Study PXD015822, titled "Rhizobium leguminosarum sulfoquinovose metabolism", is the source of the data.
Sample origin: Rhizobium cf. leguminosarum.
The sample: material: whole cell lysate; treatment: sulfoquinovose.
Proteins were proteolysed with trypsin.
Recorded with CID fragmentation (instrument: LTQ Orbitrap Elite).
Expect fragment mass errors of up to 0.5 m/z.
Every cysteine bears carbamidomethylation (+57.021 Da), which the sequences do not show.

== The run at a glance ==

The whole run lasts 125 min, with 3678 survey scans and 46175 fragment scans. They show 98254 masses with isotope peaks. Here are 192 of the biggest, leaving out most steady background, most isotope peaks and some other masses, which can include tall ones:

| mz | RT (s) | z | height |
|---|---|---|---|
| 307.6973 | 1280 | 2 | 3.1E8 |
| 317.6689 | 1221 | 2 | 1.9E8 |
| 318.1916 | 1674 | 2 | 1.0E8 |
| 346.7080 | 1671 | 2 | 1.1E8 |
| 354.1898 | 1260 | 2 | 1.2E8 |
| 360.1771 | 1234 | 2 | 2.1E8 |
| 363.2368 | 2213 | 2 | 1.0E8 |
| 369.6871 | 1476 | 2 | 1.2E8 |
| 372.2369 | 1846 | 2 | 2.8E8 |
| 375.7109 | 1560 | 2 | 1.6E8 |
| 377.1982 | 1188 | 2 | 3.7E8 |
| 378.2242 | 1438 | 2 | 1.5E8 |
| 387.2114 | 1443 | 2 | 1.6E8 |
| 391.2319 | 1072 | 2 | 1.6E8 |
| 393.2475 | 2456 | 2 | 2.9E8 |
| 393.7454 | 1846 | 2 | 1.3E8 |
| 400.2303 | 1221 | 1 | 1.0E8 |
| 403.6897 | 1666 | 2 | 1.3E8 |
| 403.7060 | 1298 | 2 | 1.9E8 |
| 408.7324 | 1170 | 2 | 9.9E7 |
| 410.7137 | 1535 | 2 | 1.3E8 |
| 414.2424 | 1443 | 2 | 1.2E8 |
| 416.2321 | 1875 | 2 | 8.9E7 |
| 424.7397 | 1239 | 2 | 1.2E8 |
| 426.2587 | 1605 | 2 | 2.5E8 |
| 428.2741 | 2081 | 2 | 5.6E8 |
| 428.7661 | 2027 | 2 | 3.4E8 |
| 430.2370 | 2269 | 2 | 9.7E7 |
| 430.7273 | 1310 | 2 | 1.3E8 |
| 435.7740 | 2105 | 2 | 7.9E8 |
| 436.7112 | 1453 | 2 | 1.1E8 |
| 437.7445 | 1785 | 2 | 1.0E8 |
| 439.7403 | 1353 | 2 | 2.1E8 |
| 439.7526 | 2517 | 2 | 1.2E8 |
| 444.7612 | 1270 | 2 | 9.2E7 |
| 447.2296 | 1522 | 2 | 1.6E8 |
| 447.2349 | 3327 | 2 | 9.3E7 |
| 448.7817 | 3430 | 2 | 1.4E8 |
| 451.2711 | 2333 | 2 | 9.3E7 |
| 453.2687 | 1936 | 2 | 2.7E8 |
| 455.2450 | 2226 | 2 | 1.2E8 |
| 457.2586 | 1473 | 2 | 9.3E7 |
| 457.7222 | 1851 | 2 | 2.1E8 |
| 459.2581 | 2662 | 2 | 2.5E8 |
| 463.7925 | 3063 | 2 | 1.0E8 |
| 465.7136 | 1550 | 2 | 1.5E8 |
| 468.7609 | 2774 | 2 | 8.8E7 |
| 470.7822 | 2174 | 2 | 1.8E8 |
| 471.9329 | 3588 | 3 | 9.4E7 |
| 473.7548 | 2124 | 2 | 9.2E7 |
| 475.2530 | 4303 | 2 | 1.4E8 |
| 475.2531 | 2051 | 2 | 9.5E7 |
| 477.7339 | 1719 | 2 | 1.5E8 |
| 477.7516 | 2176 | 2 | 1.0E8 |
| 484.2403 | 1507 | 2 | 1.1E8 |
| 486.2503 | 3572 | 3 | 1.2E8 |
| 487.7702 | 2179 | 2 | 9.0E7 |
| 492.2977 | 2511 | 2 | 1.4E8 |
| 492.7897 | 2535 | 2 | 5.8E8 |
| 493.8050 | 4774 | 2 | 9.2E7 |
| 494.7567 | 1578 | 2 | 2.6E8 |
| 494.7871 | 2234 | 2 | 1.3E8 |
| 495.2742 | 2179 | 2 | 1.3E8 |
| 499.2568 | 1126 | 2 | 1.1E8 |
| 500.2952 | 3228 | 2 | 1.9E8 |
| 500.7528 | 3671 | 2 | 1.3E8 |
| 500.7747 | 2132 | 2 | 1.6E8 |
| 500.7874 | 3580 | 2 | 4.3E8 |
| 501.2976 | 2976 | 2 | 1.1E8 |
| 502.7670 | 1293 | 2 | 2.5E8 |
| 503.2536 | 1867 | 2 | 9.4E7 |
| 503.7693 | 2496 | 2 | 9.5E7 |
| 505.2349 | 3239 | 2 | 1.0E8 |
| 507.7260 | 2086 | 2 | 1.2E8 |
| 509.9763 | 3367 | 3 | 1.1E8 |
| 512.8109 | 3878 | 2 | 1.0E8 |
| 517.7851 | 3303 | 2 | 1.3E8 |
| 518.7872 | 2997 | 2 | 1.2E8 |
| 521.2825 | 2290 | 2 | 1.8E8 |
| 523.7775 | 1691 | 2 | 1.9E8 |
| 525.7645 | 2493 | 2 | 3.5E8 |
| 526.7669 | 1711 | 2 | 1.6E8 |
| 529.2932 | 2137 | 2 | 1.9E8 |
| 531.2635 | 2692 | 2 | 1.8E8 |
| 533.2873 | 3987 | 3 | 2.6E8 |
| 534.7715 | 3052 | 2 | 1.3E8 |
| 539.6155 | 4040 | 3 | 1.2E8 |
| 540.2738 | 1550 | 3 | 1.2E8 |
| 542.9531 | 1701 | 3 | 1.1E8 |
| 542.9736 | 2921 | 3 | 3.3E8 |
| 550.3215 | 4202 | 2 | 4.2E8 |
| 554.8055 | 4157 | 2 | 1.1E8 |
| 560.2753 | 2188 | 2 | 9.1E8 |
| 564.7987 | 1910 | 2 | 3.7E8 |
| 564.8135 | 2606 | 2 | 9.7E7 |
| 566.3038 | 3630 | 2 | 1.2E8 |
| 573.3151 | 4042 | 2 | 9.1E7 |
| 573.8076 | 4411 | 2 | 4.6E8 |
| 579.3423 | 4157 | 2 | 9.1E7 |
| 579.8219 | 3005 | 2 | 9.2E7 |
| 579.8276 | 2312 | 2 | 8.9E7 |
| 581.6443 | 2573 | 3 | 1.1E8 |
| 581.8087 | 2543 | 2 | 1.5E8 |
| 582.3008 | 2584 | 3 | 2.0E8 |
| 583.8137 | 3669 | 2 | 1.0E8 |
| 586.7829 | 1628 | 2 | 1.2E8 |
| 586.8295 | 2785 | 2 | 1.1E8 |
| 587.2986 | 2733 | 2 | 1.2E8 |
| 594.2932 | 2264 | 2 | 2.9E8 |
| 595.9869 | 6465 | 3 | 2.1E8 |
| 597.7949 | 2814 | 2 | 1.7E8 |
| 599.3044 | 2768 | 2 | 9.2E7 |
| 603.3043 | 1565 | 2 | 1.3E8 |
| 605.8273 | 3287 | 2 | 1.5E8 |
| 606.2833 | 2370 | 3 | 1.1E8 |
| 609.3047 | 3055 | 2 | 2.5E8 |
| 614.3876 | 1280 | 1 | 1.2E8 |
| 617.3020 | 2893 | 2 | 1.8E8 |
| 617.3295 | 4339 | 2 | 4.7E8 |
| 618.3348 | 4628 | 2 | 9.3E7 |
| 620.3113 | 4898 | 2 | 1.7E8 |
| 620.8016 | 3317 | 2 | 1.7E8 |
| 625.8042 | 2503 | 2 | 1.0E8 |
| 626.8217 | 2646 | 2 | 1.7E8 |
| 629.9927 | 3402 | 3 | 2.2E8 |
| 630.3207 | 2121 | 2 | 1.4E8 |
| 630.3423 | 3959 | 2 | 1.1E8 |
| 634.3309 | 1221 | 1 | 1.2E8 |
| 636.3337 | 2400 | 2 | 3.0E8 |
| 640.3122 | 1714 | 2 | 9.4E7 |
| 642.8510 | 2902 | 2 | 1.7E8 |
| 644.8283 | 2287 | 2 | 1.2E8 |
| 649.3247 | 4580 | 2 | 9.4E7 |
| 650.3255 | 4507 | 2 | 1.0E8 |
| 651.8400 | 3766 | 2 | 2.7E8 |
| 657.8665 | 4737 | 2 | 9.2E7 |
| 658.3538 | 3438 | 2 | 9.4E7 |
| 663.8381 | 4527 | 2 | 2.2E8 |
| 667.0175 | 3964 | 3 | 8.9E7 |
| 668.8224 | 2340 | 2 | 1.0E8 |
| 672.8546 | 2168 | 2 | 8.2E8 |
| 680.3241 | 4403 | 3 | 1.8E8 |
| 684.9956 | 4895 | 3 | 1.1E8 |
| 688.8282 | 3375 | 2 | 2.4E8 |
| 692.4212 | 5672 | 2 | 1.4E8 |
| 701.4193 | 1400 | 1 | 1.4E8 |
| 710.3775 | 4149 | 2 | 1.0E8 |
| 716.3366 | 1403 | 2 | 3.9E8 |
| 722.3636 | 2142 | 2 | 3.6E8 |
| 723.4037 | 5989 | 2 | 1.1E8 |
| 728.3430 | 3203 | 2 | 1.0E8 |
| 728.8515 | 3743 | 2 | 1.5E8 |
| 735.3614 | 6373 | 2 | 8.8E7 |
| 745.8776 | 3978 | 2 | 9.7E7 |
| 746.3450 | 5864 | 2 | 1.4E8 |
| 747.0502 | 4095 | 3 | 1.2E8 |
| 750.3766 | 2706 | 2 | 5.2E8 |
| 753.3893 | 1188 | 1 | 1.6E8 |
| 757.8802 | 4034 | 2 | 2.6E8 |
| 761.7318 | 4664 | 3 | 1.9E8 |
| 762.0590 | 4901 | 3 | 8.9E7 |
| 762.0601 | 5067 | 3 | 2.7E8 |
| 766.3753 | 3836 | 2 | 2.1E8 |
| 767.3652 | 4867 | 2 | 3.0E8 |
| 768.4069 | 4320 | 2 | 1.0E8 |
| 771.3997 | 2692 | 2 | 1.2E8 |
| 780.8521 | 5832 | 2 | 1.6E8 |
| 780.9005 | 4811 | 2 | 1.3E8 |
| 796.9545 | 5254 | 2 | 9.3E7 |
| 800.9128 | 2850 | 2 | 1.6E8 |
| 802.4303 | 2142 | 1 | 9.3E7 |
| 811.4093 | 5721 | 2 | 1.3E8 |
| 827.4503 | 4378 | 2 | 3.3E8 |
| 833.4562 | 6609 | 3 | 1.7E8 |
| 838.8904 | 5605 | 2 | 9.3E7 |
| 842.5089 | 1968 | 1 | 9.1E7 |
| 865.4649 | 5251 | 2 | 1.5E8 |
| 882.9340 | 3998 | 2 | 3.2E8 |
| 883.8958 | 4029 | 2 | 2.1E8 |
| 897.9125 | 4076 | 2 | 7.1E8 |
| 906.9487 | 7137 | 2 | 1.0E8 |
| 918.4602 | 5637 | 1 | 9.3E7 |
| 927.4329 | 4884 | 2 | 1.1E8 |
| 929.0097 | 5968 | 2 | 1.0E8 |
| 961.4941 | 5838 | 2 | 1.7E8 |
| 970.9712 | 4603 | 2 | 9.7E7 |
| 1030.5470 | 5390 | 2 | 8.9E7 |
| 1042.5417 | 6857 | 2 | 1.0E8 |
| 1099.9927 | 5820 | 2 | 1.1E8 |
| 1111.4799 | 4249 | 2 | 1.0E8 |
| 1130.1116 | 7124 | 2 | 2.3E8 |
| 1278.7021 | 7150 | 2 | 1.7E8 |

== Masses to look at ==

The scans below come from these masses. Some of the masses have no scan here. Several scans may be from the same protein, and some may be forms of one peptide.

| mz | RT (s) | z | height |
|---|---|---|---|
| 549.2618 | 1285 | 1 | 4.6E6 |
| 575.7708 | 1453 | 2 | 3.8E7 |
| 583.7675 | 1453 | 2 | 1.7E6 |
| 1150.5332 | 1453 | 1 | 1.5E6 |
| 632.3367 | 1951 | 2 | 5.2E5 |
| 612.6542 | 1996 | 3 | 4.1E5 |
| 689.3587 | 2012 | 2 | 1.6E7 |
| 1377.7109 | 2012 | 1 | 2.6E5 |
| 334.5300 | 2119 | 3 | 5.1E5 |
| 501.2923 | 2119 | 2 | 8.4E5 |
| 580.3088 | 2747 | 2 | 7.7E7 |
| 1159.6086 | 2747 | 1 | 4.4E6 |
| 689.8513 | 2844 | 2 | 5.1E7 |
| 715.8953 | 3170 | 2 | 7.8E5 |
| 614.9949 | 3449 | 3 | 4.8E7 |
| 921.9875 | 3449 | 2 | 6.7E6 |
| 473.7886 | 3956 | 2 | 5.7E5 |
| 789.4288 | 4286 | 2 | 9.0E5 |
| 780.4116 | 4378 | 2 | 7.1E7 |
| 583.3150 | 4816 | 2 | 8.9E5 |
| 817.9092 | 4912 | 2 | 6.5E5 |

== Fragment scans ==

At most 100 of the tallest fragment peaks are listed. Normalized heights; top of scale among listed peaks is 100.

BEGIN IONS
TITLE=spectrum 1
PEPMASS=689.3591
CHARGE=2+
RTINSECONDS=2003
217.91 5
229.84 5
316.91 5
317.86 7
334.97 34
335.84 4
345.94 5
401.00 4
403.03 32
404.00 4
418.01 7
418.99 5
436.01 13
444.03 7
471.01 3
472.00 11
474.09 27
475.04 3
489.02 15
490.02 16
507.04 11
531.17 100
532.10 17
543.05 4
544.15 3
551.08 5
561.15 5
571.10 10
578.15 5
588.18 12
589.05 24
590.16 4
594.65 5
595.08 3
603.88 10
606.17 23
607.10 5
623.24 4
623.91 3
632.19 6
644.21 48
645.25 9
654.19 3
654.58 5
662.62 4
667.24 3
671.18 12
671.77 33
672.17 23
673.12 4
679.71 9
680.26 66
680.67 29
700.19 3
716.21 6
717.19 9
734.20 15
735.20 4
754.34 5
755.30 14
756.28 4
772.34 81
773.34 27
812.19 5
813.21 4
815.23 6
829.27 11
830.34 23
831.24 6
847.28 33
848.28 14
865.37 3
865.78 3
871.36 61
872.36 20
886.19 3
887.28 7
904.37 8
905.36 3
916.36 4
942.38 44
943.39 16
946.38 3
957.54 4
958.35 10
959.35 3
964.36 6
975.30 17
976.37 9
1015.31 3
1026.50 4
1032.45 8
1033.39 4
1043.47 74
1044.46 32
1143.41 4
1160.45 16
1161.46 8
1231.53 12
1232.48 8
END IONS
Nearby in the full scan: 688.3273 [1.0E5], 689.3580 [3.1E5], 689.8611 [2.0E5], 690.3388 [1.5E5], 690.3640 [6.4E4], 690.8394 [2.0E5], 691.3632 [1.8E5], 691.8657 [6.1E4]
Labelled peaks: y2+ = 217.91 | b3-H2O+ = 316.91 | b3+ = 334.97 | y3+ = 345.94 | y4+ = 403.03 | y4+ 13C = 404.00 | b4-H2O+ = 418.01 | b4+ = 436.01 | y5+ = 474.09 | y5+ 13C = 475.04 | b5-H2O+ = 489.02 | b5-NH3+ = 490.02 | b5+ = 507.04 | y6+ = 531.17 | y6+ 13C = 532.10 | a6+ = 578.15 | b6-H2O+ = 588.18 | b6-NH3+ = 589.05 | b6-NH3+ 13C = 590.16 | y12++ = 603.88 | b6+ = 606.17 | b6+ 13C = 607.10 | y13++ = 632.19 | y7+ = 644.21 | y7+ 13C = 645.25 | p-H2O++ = 680.26 | b7-H2O+ = 716.21 | b7-NH3+ = 717.19 | b7+ = 734.20 | b7+ 13C = 735.20 | y8-NH3+ = 755.30 | y8-NH3+ 13C = 756.28 | y8+ = 772.34 | y8+ 13C = 773.34 | b8-H2O+ = 829.27 | b8-NH3+ = 830.34 | b8-NH3+ 13C = 831.24 | b8+ = 847.28 | b8+ 13C = 848.28 | y9+ = 871.36 | y9+ 13C = 872.36 | b9-NH3+ = 887.28 | b9+ = 904.37 | b9+ 13C = 905.36 | y10+ = 942.38 | y10+ 13C = 943.39 | b10-NH3+ = 958.35 | b10-NH3+ 13C = 959.35 | b10+ = 975.30 | b10+ 13C = 976.37 | b11-NH3+ = 1015.31 | y11-NH3+ = 1026.50 | b11+ = 1032.45 | b11+ 13C = 1033.39 | y11+ = 1043.47 | y11+ 13C = 1044.46 | b12-NH3+ = 1143.41 | b12+ = 1160.45 | b12+ 13C = 1161.46 | b13+ = 1231.53 | b13+ 13C = 1232.48
Suggested sequence: NGYTAVQLGAGQAK 99%

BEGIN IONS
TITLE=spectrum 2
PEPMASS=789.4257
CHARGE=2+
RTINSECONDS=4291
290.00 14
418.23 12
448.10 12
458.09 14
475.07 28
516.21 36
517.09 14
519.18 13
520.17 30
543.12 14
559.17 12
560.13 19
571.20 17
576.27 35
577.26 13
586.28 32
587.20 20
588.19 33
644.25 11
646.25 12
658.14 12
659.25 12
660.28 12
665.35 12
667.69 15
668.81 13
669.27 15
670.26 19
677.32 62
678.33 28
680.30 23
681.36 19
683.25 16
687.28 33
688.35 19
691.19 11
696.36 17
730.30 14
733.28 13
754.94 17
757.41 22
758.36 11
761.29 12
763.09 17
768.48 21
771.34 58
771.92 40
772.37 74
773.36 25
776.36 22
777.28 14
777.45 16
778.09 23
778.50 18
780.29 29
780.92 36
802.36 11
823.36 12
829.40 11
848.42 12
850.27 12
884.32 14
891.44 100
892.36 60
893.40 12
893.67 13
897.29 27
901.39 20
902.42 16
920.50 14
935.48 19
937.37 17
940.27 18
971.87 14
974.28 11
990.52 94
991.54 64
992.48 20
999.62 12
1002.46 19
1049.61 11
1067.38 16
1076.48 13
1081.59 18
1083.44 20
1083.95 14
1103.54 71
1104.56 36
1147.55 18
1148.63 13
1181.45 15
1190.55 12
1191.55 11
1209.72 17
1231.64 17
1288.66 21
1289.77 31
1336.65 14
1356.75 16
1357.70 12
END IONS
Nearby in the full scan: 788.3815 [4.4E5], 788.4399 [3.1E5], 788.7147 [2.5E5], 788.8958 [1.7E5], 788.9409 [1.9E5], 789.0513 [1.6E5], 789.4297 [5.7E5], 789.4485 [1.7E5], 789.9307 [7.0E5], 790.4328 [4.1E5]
Labelled peaks: b3+ = 290.00 | y4+ = 418.23 | b5-NH3+ = 458.09 | b5+ = 475.07 | y5+ = 519.18 | b6-NH3+ = 571.20 | y6+ = 576.27 | y6+ 13C = 577.26 | b6+ = 588.19 | b7-H2O+ = 669.27 | b7-NH3+ = 670.26 | y7+ = 677.32 | y7+ 13C = 678.33 | y14++ = 680.30 | b7+ = 687.28 | b7+ 13C = 688.35 | y8+ = 776.36 | y8+ 13C = 777.28 | p-H2O++ = 780.29 | b8+ = 802.36 | y9+ = 891.44 | y9+ 13C = 892.36 | b9+ = 901.39 | y10+ = 990.52 | y10+ 13C = 991.54 | b10+ = 1002.46 | y11+ = 1103.54 | y11+ 13C = 1104.56 | y12+ = 1231.64 | y13+ = 1288.66
Suggested sequence: FAAGQLVDVTGTTIGK 99%

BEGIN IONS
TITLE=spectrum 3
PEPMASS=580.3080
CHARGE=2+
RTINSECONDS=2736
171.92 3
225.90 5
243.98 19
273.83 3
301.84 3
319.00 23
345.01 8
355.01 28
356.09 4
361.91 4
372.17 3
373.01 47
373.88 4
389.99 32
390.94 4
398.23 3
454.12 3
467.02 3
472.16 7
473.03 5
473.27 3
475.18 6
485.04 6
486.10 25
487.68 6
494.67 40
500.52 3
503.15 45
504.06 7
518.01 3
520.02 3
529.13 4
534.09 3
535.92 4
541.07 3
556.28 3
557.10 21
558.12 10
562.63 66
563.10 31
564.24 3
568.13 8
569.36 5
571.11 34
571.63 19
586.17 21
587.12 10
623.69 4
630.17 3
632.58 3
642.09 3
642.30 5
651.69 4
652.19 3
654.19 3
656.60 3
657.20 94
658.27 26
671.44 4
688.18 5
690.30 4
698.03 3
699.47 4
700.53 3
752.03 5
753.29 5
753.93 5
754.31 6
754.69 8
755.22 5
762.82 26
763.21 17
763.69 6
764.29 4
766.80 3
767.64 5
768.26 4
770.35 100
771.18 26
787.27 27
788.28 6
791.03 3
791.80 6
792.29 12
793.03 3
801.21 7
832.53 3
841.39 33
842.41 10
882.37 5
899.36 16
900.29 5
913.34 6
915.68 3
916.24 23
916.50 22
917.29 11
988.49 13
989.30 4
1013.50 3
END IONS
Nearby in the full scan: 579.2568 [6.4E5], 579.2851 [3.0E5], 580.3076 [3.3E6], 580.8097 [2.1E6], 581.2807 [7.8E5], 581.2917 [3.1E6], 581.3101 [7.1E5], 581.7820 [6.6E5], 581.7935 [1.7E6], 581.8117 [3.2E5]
Labelled peaks: b2+ = 171.92 | y2+ = 243.98 | b3+ = 319.00 | y3-H2O+ = 355.01 | y3+ or b4-NH3+ = 373.01 | b4+ = 389.99 | b4+ 13C = 390.94 | y4-H2O+ = 454.12 | y4+ = 472.16 | a5+ = 475.18 | b5-H2O+ = 485.04 | b5-NH3+ = 486.10 | y9++ = 494.67 | b5+ = 503.15 | b5+ 13C = 504.06 | b6-NH3+ = 557.10 | b6-NH3+ 13C = 558.12 | y5-H2O+ = 568.13 | p-H2O++ = 571.11 | y5+ = 586.17 | y5+ 13C = 587.12 | y6+ = 657.20 | y6+ 13C = 658.27 | b7+ = 688.18 | y7-NH3+ = 753.29 | y7+ = 770.35 | y7+ 13C = 771.18 | b8+ = 787.27 | b8+ 13C = 788.28 | y8+ = 841.39 | y8+ 13C = 842.41 | b9-NH3+ = 899.36 | b9-NH3+ 13C = 900.29 | b9+ = 916.24 | y9+ = 988.49 | y9+ 13C = 989.30 | b10+ = 1013.50
Suggested sequence: GNFAIANVEPK 99%

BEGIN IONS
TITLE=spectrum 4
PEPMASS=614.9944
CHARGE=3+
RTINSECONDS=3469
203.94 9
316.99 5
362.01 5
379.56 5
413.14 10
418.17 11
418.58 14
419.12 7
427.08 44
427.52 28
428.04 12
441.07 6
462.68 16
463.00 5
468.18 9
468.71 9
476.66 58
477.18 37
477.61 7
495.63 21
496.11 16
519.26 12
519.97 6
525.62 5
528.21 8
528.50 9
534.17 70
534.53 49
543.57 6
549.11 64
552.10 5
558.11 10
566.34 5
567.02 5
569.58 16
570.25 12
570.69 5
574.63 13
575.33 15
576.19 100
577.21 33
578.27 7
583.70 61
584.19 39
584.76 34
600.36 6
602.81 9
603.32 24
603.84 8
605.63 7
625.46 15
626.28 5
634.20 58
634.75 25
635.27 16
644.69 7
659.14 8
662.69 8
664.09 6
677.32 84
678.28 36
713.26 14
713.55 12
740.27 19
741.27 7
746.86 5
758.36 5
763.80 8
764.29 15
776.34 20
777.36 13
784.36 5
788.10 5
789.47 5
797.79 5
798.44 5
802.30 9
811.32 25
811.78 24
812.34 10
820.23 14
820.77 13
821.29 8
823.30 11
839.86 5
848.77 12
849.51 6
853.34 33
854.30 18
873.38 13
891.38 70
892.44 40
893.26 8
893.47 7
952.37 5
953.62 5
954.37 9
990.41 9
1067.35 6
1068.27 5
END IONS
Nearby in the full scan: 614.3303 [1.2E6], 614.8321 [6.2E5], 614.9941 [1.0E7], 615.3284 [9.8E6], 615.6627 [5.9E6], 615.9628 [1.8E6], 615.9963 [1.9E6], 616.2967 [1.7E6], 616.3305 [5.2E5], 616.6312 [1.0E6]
Relative to scan 2, the neutral mass is about 265.12 Da heavier. The peaks in common include that scan's y4+, y5+, y6+, y7+, y8+, y9+ and y10+. Moved by the same mass: scan 2's b5+ to 740.27 (b8+ here), b6+ to 853.34 (b9+ here), b7+ to 952.37 (b10+ here), b8+ to 1067.35 (b11+ here).
Labelled peaks: y2+ = 203.94 | b4+ = 413.14 | y4+ = 418.17 | b9++ = 427.08 | b10++ = 476.66 | y10++ = 495.63 | y5+ = 519.26 | b11++ = 534.17 | y6+ = 576.19 | y6+ 13C = 577.21 | b12++ = 583.70 | b13-H2O++ = 625.46 | b13++ = 634.20 | y13++ = 644.69 | b14++ = 662.69 | y7+ = 677.32 | y7+ 13C = 678.28 | b15++ = 713.26 | b8+ = 740.27 | b8+ 13C = 741.27 | y8-H2O+ = 758.36 | b16++ = 764.29 | y8+ = 776.34 | y8+ 13C = 777.36 | y16++ = 789.47 | b17-H2O++ = 811.32 | b18-H2O++ = 839.86 | b9+ = 853.34 | b9+ 13C = 854.30 | y9+ = 891.38 | y9+ 13C = 892.44 | b10+ = 952.37 | y10+ = 990.41 | b11+ = 1067.35 | b11+ 13C = 1068.27
Suggested sequence: AGHFAAGQLVDVTGTTIGK 99%

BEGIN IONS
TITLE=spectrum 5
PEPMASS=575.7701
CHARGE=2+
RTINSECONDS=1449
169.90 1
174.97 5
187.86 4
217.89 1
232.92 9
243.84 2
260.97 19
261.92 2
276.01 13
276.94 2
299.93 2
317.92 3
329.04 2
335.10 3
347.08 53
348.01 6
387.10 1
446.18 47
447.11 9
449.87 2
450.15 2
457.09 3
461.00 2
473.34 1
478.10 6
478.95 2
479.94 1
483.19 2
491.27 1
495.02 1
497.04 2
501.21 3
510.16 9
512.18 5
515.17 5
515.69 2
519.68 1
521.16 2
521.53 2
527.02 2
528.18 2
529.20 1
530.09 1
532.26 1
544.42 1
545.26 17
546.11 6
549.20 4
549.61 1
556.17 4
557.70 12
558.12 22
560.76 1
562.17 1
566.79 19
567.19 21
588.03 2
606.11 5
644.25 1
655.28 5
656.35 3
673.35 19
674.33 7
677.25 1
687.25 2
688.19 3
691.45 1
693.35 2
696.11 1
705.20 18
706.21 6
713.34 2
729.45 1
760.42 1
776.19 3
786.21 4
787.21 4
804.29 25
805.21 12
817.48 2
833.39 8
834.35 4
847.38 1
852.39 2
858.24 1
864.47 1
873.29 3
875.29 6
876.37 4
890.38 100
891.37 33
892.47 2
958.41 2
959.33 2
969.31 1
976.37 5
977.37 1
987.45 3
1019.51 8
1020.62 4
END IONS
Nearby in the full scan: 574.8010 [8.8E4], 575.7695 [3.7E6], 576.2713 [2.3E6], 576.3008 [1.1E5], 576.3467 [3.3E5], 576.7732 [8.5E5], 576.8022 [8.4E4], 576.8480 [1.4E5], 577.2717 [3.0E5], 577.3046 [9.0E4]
Labelled peaks: y1+ = 174.97 | a2+ = 232.92 | b2+ = 260.97 | y2+ = 276.01 | b3+ = 317.92 | y3+ = 347.08 | y4+ = 446.18 | y4+ 13C = 447.11 | b4+ = 478.10 | b4+ 13C = 478.95 | y9++ = 510.16 | y5+ = 545.26 | y5+ 13C = 546.11 | p-H2O++ = 566.79 | b5+ = 606.11 | y6-H2O+ = 655.28 | y6+ = 673.35 | y6+ 13C = 674.33 | b6-H2O+ = 687.25 | b6-NH3+ = 688.19 | b6+ = 705.20 | b6+ 13C = 706.21 | b7-H2O+ = 786.21 | b7-NH3+ = 787.21 | b7+ = 804.29 | b7+ 13C = 805.21 | y7+ = 833.39 | y7+ 13C = 834.35 | y8-NH3+ = 873.29 | b8+ = 875.29 | b8+ 13C = 876.37 | y8+ = 890.38 | y8+ 13C = 891.37 | b9-H2O+ = 958.41 | b9+ = 976.37 | b9+ 13C = 977.37 | y9+ = 1019.51 | y9+ 13C = 1020.62
Suggested sequence: MEGCQVVATR 99%

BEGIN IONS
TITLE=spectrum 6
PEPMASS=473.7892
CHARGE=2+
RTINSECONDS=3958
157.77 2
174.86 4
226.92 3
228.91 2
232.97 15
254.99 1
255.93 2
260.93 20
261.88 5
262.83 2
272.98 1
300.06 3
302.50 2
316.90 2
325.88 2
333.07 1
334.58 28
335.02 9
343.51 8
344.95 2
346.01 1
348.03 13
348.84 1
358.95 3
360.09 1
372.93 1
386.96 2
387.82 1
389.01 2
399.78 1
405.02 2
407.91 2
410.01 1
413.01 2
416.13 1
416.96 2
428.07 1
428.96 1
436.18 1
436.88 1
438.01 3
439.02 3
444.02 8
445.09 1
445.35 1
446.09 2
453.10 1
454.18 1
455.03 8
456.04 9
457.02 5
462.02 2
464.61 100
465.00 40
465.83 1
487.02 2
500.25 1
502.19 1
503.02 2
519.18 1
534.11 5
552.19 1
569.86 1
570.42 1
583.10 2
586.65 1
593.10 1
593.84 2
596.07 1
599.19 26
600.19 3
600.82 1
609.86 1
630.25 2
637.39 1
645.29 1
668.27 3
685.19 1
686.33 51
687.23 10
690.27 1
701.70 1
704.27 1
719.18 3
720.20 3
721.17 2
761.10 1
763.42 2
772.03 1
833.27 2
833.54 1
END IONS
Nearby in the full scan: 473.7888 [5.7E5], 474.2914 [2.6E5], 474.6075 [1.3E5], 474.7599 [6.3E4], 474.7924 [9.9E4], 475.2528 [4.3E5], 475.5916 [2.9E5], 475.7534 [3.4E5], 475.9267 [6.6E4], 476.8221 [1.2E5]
Labelled peaks: y1+ = 174.86 | a2+ = 232.97 | b2+ = 260.93 | y5++ = 300.06 | y6-H2O++ = 334.58 | y6++ = 343.51 | b3+ = 348.03 | p-H2O++ = 464.61 | y5+ = 599.19 | y5+ 13C = 600.19 | y6-H2O+ = 668.27 | y6+ = 686.33 | y6+ 13C = 687.23
Suggested sequence: LFSPITLR 50%; else something else 50%

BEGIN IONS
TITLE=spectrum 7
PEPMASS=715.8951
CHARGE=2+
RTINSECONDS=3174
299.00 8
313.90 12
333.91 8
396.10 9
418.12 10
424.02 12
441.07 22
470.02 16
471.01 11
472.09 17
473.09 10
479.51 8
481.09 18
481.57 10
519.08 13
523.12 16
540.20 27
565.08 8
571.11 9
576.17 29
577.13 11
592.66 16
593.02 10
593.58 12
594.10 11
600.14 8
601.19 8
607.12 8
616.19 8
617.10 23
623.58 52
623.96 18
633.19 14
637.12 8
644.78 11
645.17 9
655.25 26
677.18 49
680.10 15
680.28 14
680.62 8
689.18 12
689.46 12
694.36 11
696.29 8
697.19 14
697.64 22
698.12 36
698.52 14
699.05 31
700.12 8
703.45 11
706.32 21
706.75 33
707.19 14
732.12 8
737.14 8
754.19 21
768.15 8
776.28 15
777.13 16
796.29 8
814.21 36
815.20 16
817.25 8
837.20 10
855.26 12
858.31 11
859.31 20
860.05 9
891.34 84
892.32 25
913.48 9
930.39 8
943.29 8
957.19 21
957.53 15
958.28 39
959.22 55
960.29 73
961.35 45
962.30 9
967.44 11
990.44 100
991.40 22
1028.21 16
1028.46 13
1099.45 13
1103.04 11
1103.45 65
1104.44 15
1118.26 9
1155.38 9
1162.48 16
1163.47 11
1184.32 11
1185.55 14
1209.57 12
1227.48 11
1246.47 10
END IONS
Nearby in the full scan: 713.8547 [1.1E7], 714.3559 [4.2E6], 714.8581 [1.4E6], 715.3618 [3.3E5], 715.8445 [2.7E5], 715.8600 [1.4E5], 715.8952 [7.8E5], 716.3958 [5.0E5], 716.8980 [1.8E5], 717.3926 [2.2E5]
Relative to scan 2, this peptide measures about 147.06 Da lighter. Recurring here: that scan's y5+, y6+, y7+, y8+, y9+, y10+, y11+ and y14++. Moved by the same mass: that scan's b6+ to 441.07 (b5+ here), b7+ to 540.20 (b6+ here), b8+ to 655.25 (b7+ here), b9+ to 754.19 (b8+ here), b10+ to 855.26 (b9+ here).
Labelled peaks: y3-H2O+ = 299.00 | y4+ = 418.12 | b5-NH3+ = 424.02 | b5+ = 441.07 | y5+ = 519.08 | b6-NH3+ = 523.12 | b6+ = 540.20 | y6+ = 576.17 | y6+ 13C = 577.13 | y12-H2O++ = 607.12 | y12++ = 616.19 | y13++ = 644.78 | b7+ = 655.25 | y7+ = 677.18 | y14++ = 680.28 | p-H2O++ = 706.75 | b8+ = 754.19 | y8+ = 776.28 | b9+ = 855.26 | y9+ = 891.34 | y9+ 13C = 892.32 | y10+ = 990.44 | y10+ 13C = 991.40 | y11+ = 1103.45 | y11+ 13C = 1104.44 | b13+ = 1227.48
Suggested sequence: AAGQLVDVTGTTIGK 99%

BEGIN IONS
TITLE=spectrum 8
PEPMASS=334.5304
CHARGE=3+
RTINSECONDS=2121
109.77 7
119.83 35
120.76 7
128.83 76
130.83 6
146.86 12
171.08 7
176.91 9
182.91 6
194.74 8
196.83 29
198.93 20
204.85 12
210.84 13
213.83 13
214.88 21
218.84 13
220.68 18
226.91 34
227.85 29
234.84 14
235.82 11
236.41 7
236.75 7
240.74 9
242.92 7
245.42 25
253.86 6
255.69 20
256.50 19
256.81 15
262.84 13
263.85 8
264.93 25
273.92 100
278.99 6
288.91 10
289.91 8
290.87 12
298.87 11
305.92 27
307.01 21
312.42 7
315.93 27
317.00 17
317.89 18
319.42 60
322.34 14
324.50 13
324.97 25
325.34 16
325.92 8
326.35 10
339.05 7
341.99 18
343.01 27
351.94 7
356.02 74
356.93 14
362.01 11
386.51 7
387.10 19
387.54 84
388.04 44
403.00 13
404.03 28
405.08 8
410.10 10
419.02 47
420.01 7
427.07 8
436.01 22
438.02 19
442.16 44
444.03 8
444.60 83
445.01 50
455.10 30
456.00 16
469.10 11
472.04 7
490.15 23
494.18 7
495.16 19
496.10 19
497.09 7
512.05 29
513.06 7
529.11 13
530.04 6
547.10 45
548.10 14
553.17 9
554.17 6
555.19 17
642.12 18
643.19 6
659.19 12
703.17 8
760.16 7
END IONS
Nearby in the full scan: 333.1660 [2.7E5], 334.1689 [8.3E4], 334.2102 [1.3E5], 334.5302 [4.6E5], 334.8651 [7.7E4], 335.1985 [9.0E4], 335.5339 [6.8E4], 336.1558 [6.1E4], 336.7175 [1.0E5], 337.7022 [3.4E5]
Labelled peaks: y1-H2O+ = 128.83 | y1+ = 146.86 | b2+ = 226.91 | y4++ = 245.42 | y5++ = 273.92 | b3+ = 356.02 | b3+ 13C = 356.93 | y7++ = 388.04 | b8-H2O++ = 419.02 | y8++ = 444.60 | b4+ = 455.10 | y4+ = 490.15 | b5-H2O+ = 494.18 | b5+ = 512.05 | b5+ 13C = 513.06 | y5+ = 547.10 | y5+ 13C = 548.10
Suggested sequence: LLEVGTEIK 90%

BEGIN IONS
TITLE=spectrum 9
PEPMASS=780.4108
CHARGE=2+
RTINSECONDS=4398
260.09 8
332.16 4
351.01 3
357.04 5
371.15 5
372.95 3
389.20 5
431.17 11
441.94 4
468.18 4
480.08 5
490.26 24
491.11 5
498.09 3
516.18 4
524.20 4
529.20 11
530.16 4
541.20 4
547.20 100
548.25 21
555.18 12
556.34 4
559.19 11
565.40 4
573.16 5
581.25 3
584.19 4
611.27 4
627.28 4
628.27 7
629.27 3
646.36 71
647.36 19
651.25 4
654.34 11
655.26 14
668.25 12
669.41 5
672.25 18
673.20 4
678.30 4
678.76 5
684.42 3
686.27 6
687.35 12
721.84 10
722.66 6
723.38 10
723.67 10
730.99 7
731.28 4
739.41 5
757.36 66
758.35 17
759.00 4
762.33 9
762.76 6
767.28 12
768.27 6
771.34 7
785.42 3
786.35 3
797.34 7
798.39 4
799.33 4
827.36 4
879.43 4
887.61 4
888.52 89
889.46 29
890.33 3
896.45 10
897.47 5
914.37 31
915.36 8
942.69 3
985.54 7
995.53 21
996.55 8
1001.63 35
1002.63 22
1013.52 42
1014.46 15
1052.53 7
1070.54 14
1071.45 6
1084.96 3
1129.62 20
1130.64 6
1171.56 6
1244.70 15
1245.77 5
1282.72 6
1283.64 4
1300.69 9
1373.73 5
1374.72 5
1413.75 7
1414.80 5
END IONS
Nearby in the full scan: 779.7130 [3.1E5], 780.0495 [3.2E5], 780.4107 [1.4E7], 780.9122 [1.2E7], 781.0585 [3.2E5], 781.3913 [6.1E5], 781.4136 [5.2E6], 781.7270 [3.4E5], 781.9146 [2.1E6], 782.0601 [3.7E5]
Compared with scan 8, this peptide measures about 558.24 Da heavier. Recurring here: that scan's y4+ and y5+. Shifted by that mass: that scan's b2+ to 785.42 (b7+ here), b3+ to 914.37 (b8+ here), b4+ to 1013.52 (b9+ here), b5+ to 1070.54 (b10+ here).
Labelled peaks: y2+ = 260.09 | y3+ = 389.20 | b4+ = 431.17 | y4+ = 490.26 | y4+ 13C = 491.11 | y5-H2O+ = 529.20 | y5-H2O+ 13C = 530.16 | b5-H2O+ = 541.20 | y5+ = 547.20 | y5+ 13C = 548.25 | b5+ = 559.19 | y6+ = 646.36 | y6+ 13C = 647.36 | b6-H2O+ = 654.34 | b6-NH3+ = 655.26 | b6+ = 672.25 | b6+ 13C = 673.20 | y12++ = 687.35 | y13-H2O++ = 721.84 | a7+ or y7-H2O+ = 757.36 | b7-H2O+ = 767.28 | b7+ = 785.42 | y8+ = 888.52 | y8+ 13C = 889.46 | b8-H2O+ = 896.45 | b8+ = 914.37 | b8+ 13C = 915.36 | a9+ = 985.54 | b9-H2O+ = 995.53 | y9+ = 1001.63 | y9+ 13C = 1002.63 | b9+ = 1013.52 | b9+ 13C = 1014.46 | b10-H2O+ = 1052.53 | b10+ = 1070.54 | b10+ 13C = 1071.45 | y10+ = 1129.62 | y10+ 13C = 1130.64 | b11+ = 1171.56 | y11+ = 1244.70 | y11+ 13C = 1245.77 | b12+ = 1300.69 | y12+ = 1373.73 | y12+ 13C = 1374.72 | b13+ = 1413.75 | b13+ 13C = 1414.80
Suggested sequence: VSEDQLLEVGTEIK 99%

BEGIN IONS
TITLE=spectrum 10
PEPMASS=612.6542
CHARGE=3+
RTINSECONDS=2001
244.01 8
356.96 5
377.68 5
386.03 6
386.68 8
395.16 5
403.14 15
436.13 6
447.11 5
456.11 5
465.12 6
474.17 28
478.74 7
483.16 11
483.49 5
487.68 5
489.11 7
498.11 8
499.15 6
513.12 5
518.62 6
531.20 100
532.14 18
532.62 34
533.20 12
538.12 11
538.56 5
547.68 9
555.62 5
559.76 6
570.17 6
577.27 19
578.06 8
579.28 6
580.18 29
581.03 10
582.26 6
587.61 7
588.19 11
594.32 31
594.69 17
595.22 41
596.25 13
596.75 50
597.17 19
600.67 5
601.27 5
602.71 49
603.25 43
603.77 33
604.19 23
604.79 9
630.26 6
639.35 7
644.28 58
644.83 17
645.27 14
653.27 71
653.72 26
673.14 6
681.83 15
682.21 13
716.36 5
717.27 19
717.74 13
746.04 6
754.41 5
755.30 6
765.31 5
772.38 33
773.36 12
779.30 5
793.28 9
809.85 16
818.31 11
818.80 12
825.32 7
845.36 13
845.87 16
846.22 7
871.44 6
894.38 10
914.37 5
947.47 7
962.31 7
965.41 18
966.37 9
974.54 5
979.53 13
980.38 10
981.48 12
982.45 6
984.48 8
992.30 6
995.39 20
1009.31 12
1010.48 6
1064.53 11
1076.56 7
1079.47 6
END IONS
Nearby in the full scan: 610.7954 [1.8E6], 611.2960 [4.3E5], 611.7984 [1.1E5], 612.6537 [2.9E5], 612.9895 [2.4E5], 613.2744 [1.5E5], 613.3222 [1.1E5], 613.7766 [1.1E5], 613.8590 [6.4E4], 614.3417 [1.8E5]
Compared with scan 1, this peptide measures about 458.24 Da heavier. The peaks in common include scan 1's y4+, y5+, y6+, y7+, y8+ and y9+. Shifted by that mass: scan 1's b3+ to 793.28 (b7+ here), b4+ to 894.38 (b8+ here), b5+ to 965.41 (b9+ here), b6+ to 1064.53 (b10+ here).
Labelled peaks: y8++ = 386.68 | y4+ = 403.14 | y5+ = 474.17 | b9++ = 483.16 | y6+ = 531.20 | y6+ 13C = 532.14 | b10++ = 532.62 | b11++ = 596.75 | b6+ = 630.26 | y7+ = 644.28 | b12++ = 653.27 | b13++ = 681.83 | b14++ = 717.27 | y8-NH3+ = 755.30 | y8+ = 772.38 | y8+ 13C = 773.36 | b7+ = 793.28 | y16++ = 818.31 | b17++ = 845.87 | y9+ = 871.44 | b8+ = 894.38 | b9+ = 965.41 | b9+ 13C = 966.37 | b10+ = 1064.53
Suggested sequence: TVEKN[+0.9840]GYTAVQLGAGQAK 90%

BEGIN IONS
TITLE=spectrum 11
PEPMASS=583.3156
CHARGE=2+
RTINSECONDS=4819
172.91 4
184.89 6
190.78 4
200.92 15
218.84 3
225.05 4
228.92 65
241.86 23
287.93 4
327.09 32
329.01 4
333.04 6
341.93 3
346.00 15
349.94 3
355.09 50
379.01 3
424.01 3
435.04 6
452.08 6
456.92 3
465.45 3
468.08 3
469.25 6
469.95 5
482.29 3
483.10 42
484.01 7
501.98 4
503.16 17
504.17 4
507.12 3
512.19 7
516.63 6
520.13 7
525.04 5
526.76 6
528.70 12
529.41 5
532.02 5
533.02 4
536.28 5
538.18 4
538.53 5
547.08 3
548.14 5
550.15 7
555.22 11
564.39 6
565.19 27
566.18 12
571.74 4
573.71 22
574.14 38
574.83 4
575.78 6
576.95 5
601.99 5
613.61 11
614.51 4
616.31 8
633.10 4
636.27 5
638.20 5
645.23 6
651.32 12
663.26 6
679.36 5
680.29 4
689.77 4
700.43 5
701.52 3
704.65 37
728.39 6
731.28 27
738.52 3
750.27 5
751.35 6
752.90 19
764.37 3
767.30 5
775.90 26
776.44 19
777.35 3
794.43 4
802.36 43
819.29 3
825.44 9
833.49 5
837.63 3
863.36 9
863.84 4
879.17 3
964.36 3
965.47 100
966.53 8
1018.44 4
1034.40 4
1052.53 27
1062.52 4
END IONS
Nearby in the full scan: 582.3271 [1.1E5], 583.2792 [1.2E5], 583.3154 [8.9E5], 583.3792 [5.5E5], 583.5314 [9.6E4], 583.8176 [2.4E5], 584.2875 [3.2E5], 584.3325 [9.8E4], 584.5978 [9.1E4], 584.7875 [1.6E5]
Labelled peaks: b2+ = 200.92 | y2+ = 333.04 | b3-H2O+ = 346.00 | b4+ = 435.04 | y8++ = 483.10 | y4+ = 503.16 | y4+ 13C = 504.17 | b5+ = 550.15 | p-H2O++ = 574.14 | y5+ = 616.31 | b6-H2O+ = 645.23 | b6+ = 663.26 | y6+ = 731.28 | y7+ = 802.36 | b8+ = 833.49 | y8+ = 965.47 | y8+ 13C = 966.53 | y9-H2O+ = 1034.40 | y9+ = 1052.53
Suggested sequence: ISYADLGLWK 99%

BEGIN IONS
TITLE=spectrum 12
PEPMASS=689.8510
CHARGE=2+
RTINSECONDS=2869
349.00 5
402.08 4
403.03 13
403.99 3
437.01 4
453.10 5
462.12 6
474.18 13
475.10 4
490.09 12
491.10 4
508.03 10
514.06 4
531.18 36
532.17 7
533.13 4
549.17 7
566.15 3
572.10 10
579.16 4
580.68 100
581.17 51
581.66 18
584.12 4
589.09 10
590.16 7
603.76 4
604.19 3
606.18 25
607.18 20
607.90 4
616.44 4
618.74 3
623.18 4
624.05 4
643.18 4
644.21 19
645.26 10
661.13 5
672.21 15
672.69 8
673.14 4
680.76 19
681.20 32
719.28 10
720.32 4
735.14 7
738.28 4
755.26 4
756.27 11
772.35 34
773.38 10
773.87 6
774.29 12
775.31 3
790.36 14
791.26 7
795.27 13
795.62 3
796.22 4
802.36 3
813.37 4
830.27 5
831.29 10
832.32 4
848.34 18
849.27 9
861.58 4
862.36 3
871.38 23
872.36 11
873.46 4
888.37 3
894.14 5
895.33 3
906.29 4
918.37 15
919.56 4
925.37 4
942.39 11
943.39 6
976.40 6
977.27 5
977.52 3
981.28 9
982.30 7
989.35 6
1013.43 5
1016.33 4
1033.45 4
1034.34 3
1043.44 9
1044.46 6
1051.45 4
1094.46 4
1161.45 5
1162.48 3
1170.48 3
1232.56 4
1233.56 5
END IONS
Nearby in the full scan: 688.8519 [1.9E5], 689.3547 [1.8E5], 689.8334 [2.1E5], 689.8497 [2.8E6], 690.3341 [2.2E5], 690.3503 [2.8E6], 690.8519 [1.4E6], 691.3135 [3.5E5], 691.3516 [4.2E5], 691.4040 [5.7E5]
Relative to scan 1, this peptide measures about 0.98 Da heavier. The peaks in common include that scan's y4+, y5+, y6+, y7+, y8+, y9+, y10+ and y11+.
Labelled peaks: y4+ = 403.03 | y4+ 13C = 403.99 | b4+ = 437.01 | y5+ = 474.18 | y5+ 13C = 475.10 | b5-H2O+ = 490.09 | b5+ = 508.03 | y6+ = 531.18 | y6+ 13C = 532.17 | a6+ = 579.16 | b6-H2O+ = 589.09 | b6+ = 607.18 | y7+ = 644.21 | y7+ 13C = 645.26 | p-H2O++ = 681.20 | b7+ = 735.14 | y8+ = 772.35 | y8+ 13C = 773.38 | b8-H2O+ = 830.27 | b8-NH3+ = 831.29 | b8-NH3+ 13C = 832.32 | b8+ = 848.34 | b8+ 13C = 849.27 | y9+ = 871.38 | y9+ 13C = 872.36 | b9-NH3+ = 888.37 | y10-NH3+ = 925.37 | y10+ = 942.39 | y10+ 13C = 943.39 | b10+ = 976.40 | b11-NH3+ = 1016.33 | b11+ = 1033.45 | b11+ 13C = 1034.34 | y11+ = 1043.44 | y11+ 13C = 1044.46 | b12+ = 1161.45 | b12+ 13C = 1162.48 | b13+ = 1232.56
Suggested sequence: N[+0.9840]GYTAVQLGAGQAK 95%

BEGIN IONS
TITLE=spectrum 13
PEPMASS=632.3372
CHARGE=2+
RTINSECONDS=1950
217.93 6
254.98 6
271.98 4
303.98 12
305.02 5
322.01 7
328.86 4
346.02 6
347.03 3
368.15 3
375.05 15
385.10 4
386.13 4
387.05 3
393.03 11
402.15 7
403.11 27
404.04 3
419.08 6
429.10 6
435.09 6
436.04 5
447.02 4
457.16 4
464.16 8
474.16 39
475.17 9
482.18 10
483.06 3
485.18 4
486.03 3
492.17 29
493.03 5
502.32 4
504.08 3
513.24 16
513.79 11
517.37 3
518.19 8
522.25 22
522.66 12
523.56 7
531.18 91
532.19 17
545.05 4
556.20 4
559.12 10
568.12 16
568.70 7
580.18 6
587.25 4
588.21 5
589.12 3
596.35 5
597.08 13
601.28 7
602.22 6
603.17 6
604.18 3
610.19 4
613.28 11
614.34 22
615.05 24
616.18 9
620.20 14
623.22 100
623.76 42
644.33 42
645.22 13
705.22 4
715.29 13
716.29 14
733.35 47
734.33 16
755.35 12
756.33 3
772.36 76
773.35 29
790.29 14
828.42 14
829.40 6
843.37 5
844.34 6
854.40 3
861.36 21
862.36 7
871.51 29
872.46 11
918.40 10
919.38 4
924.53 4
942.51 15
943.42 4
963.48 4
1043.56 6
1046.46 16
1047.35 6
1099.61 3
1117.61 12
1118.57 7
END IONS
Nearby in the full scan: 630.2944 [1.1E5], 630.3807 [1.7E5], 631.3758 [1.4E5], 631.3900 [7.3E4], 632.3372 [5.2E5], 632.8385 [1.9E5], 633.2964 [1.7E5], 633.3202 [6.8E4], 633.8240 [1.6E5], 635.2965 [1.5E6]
Compared with scan 1, this peptide measures about 114.04 Da lighter. Recurring here: that scan's y4+, y5+, y6+, y7+, y8+, y9+, y10+ and y11+. Shifted by that mass: scan 1's b4+ to 322.01 (b3+ here), b5+ to 393.03 (b4+ here), b6+ to 492.17 (b5+ here), b7+ to 620.20 (b6+ here), b8+ to 733.35 (b7+ here).
Labelled peaks: b3-H2O+ = 303.98 | b3+ = 322.01 | b4-H2O+ = 375.05 | b4+ = 393.03 | y4+ = 403.11 | y4+ 13C = 404.04 | y5-NH3+ = 457.16 | a5+ = 464.16 | y5+ = 474.16 | y5+ 13C = 475.17 | b5+ = 492.17 | b5+ 13C = 493.03 | y6-H2O+ or y11-H2O++ = 513.24 | y11++ = 522.25 | y6+ = 531.18 | y6+ 13C = 532.19 | b6+ = 620.20 | p-H2O++ = 623.22 | y7+ = 644.33 | y7+ 13C = 645.22 | b7-H2O+ = 715.29 | b7-NH3+ = 716.29 | b7+ = 733.35 | b7+ 13C = 734.33 | y8-NH3+ = 755.35 | y8-NH3+ 13C = 756.33 | y8+ = 772.36 | b8+ = 790.29 | b9-H2O+ = 843.37 | b9-NH3+ = 844.34 | y9-NH3+ = 854.40 | b9+ = 861.36 | b9+ 13C = 862.36 | y9+ = 871.51 | y9+ 13C = 872.46 | b10+ = 918.40 | b10+ 13C = 919.38 | y10+ = 942.51 | y10+ 13C = 943.42 | y11+ = 1043.56 | b11+ = 1046.46 | b11+ 13C = 1047.35 | b12+ = 1117.61 | b12+ 13C = 1118.57
Suggested sequence: GYTAVQLGAGQAK 99%

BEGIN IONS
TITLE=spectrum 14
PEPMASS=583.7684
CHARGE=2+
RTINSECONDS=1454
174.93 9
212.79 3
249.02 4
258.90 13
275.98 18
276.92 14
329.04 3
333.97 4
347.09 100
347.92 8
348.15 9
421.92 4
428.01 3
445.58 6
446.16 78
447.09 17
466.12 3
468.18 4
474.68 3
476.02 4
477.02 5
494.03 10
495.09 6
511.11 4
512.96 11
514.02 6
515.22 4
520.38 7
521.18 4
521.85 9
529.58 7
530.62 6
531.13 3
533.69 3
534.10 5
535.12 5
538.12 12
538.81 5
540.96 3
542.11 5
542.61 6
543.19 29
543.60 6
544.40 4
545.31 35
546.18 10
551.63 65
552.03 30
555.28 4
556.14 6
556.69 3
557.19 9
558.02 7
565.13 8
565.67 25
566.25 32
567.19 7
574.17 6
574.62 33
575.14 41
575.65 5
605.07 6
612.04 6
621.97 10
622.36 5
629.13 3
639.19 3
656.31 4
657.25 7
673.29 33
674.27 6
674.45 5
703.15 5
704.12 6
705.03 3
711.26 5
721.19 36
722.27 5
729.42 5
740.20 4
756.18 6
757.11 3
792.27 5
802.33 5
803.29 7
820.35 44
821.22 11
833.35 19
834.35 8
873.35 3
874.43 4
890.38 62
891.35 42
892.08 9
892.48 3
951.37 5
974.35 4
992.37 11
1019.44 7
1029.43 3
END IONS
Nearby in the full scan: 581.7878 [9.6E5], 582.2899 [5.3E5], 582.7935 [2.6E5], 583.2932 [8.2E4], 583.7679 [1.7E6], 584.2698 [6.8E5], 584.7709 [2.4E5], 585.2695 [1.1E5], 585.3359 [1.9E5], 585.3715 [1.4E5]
Against scan 5, this peptide measures about 16.00 Da heavier. Recurring here: scan 5's y2+, y3+, y4+, y5+, y6+, y7+, y8+ and y9+. Shifted by that mass: that scan's b3+ to 333.97, b4+ to 494.03, b6+ to 721.19, b7+ to 820.35, b9+ to 992.37.
Labelled peaks: y1+ = 174.93 | a2+ = 249.02 | b2-H2O+ = 258.90 | y2+ = 275.98 | b3+ = 333.97 | y3+ = 347.09 | y4+ = 446.16 | y4+ 13C = 447.09 | a4+ = 466.12 | b4-H2O+ = 476.02 | b4+ = 494.03 | y5+ = 545.31 | y5+ 13C = 546.18 | p-H2O++ = 574.62 | b5-NH3+ = 605.07 | y6-NH3+ = 656.31 | y6+ = 673.29 | y6+ 13C = 674.27 | b6-H2O+ = 703.15 | b6-NH3+ = 704.12 | b6-NH3+ 13C = 705.03 | b6+ = 721.19 | b6+ 13C = 722.27 | a7+ = 792.27 | b7-H2O+ = 802.33 | b7-NH3+ = 803.29 | b7+ = 820.35 | b7+ 13C = 821.22 | y7+ = 833.35 | y7+ 13C = 834.35 | y8+ = 890.38 | b9-H2O+ = 974.35 | b9+ = 992.37 | y9+ = 1019.44
Suggested sequence: M[+15.9949]EGCQVVATR 99%

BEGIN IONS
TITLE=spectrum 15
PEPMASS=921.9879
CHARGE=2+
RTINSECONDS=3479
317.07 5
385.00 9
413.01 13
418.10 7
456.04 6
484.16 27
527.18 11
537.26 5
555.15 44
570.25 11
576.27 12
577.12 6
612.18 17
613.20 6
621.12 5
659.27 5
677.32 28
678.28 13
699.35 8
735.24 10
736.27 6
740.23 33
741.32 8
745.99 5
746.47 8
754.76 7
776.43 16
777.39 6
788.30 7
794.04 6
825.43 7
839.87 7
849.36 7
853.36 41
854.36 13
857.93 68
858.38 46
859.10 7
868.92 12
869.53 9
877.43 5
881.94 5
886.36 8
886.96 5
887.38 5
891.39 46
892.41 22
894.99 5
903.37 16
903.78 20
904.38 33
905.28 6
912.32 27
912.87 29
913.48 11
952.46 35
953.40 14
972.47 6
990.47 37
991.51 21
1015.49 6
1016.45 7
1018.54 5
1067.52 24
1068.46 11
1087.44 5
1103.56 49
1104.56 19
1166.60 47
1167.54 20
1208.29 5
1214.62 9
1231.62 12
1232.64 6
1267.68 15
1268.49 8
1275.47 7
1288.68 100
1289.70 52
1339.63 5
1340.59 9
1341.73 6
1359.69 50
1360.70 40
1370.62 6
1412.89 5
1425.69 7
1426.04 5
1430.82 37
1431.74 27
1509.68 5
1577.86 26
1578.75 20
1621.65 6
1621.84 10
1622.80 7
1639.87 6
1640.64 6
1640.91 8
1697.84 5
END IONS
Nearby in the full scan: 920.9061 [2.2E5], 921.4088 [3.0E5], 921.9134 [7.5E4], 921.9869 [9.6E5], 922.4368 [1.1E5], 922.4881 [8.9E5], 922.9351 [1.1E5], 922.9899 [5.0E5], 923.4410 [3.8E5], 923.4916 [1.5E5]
Same neutral mass as scan 4, in a different charge state and at about the same time. Recurring here: scan 4's b9+, b10+, b11+, y6+, y7+, y8+, y9+ and y10+.
Labelled peaks: y3+ = 317.07 | b4+ = 413.01 | b5+ = 484.16 | a6+ = 527.18 | b6-H2O+ = 537.26 | b6+ = 555.15 | y6+ = 576.27 | b7+ = 612.18 | b7+ 13C = 613.20 | y7-H2O+ = 659.27 | y7+ = 677.32 | y7+ 13C = 678.28 | b8+ = 740.23 | b8+ 13C = 741.32 | y8+ = 776.43 | y8+ 13C = 777.39 | a9+ = 825.43 | b9+ = 853.36 | b9+ 13C = 854.36 | y17++ = 857.93 | y18++ = 886.36 | y9+ = 891.39 | y9+ 13C = 892.41 | p-H2O++ = 912.87 | b10+ = 952.46 | b10+ 13C = 953.40 | y10-H2O+ = 972.47 | y10+ = 990.47 | y10+ 13C = 991.51 | b11+ = 1067.52 | b11+ 13C = 1068.46 | y11+ = 1103.56 | y11+ 13C = 1104.56 | b12+ = 1166.60 | b12+ 13C = 1167.54 | y12-NH3+ = 1214.62 | y12+ = 1231.62 | y12+ 13C = 1232.64 | b13+ = 1267.68 | b13+ 13C = 1268.49 | y13+ = 1288.68 | y13+ 13C = 1289.70 | y14+ = 1359.69 | y14+ 13C = 1360.70 | b15+ = 1425.69 | y15+ = 1430.82 | y15+ 13C = 1431.74 | b16-NH3+ = 1509.68 | y16+ = 1577.86 | y16+ 13C = 1578.75 | b17-H2O+ = 1621.84 | b17+ = 1639.87 | y17-NH3+ = 1697.84
Suggested sequence: AGHFAAGQLVDVTGTTIGK 99%

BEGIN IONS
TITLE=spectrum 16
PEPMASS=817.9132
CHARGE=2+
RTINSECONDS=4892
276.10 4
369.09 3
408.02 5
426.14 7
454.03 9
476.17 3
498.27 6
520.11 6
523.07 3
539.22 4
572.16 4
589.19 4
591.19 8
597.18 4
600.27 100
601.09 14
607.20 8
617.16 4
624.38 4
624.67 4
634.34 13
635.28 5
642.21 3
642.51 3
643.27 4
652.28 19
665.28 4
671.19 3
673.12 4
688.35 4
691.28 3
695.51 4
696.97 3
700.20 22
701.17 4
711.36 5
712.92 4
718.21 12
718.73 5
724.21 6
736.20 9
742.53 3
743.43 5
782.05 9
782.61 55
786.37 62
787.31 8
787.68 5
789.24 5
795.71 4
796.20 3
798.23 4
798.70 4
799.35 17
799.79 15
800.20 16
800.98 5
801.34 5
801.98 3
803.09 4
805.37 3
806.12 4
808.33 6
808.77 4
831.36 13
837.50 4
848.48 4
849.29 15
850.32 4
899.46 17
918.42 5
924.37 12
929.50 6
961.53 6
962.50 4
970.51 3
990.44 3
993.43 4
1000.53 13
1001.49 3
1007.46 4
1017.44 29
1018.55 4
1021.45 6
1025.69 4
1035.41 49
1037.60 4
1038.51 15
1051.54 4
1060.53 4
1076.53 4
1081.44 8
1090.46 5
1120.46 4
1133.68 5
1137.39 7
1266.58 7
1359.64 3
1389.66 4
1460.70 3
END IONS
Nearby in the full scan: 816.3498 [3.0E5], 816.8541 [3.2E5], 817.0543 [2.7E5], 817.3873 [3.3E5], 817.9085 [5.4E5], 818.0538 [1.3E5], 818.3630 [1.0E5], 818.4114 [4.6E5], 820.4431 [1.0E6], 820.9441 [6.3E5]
Labelled peaks: y2+ = 276.10 | b5-H2O+ = 454.03 | y5+ = 600.27 | y5+ 13C = 601.09 | a6+ = 607.20 | b6-H2O+ = 617.16 | b7-H2O+ = 718.21 | b7+ = 736.20 | y6+ = 786.37 | y6+ 13C = 787.31 | b8-H2O+ = 831.36 | b8+ = 849.29 | b8+ 13C = 850.32 | y7+ = 899.46 | y8+ = 1000.53 | y8+ 13C = 1001.49 | a9+ = 1007.46 | b9-H2O+ = 1017.44 | b9-H2O+ 13C = 1018.55 | b9+ = 1035.41 | b12+ = 1359.64 | b13+ = 1460.70
Suggested sequence: ELGGDYTLWPVQTR 99%

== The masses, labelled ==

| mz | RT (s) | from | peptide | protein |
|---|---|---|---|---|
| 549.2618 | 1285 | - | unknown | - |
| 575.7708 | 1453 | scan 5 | MEGCQVVATR | rplC |
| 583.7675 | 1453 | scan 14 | M[+15.9949]EGCQVVATR | rplC |
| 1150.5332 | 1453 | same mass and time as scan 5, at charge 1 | MEGCQVVATR | rplC |
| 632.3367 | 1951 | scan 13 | GYTAVQLGAGQAK | rplC |
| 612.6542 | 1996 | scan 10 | TVEKN[+0.9840]GYTAVQLGAGQAK | rplC |
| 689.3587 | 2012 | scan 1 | NGYTAVQLGAGQAK | rplC |
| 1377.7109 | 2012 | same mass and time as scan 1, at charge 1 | NGYTAVQLGAGQAK | rplC |
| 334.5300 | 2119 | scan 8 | LLEVGTEIK | rplC |
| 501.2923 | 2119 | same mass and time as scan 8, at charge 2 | LLEVGTEIK | rplC |
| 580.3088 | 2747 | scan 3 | GNFAIANVEPK | rplC |
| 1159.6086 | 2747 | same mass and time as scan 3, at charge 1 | GNFAIANVEPK | rplC |
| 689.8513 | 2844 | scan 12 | N[+0.9840]GYTAVQLGAGQAK | rplC |
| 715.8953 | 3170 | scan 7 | AAGQLVDVTGTTIGK | rplC |
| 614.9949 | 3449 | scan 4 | AGHFAAGQLVDVTGTTIGK | rplC |
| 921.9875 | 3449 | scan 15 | AGHFAAGQLVDVTGTTIGK | rplC |
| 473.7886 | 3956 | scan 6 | LFSPITLR (uncertain) | 2,4-dienoyl-CoA reductase-like NADH-dependent reductase (Old Yellow Enzyme family) (A0A1S9H3P9), if the peptide is right |
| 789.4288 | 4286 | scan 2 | FAAGQLVDVTGTTIGK | rplC |
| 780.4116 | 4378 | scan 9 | VSEDQLLEVGTEIK | rplC |
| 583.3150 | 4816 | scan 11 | ISYADLGLWK | 2,4-dienoyl-CoA reductase-like NADH-dependent reductase (Old Yellow Enzyme family) (A0A1S9H3P9) |
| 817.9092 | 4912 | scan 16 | ELGGDYTLWPVQTR | 2,4-dienoyl-CoA reductase-like NADH-dependent reductase (Old Yellow Enzyme family) (A0A1S9H3P9) |

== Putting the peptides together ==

- Scans 1, 2, 3, 4, 5, 7, 8, 9, 10, 12, 13, 14 and 15: 10 peptides of Large ribosomal subunit protein uL3 (rplC, A0A1S9H1K7, Rhizobium laguerreae). These scans cover residues 30-57, 67-77 and 85-117 of its 213 residues.
- Scans 11 and 16: 2 peptides of 2,4-dienoyl-CoA reductase-like NADH-dependent reductase (Old Yellow Enzyme family) (EV131_10321, A0A1S9H3P9, Rhizobium laguerreae). These scans cover residues 66-75 and 347-360 of its 373 residues. Scan 6 may belong here too.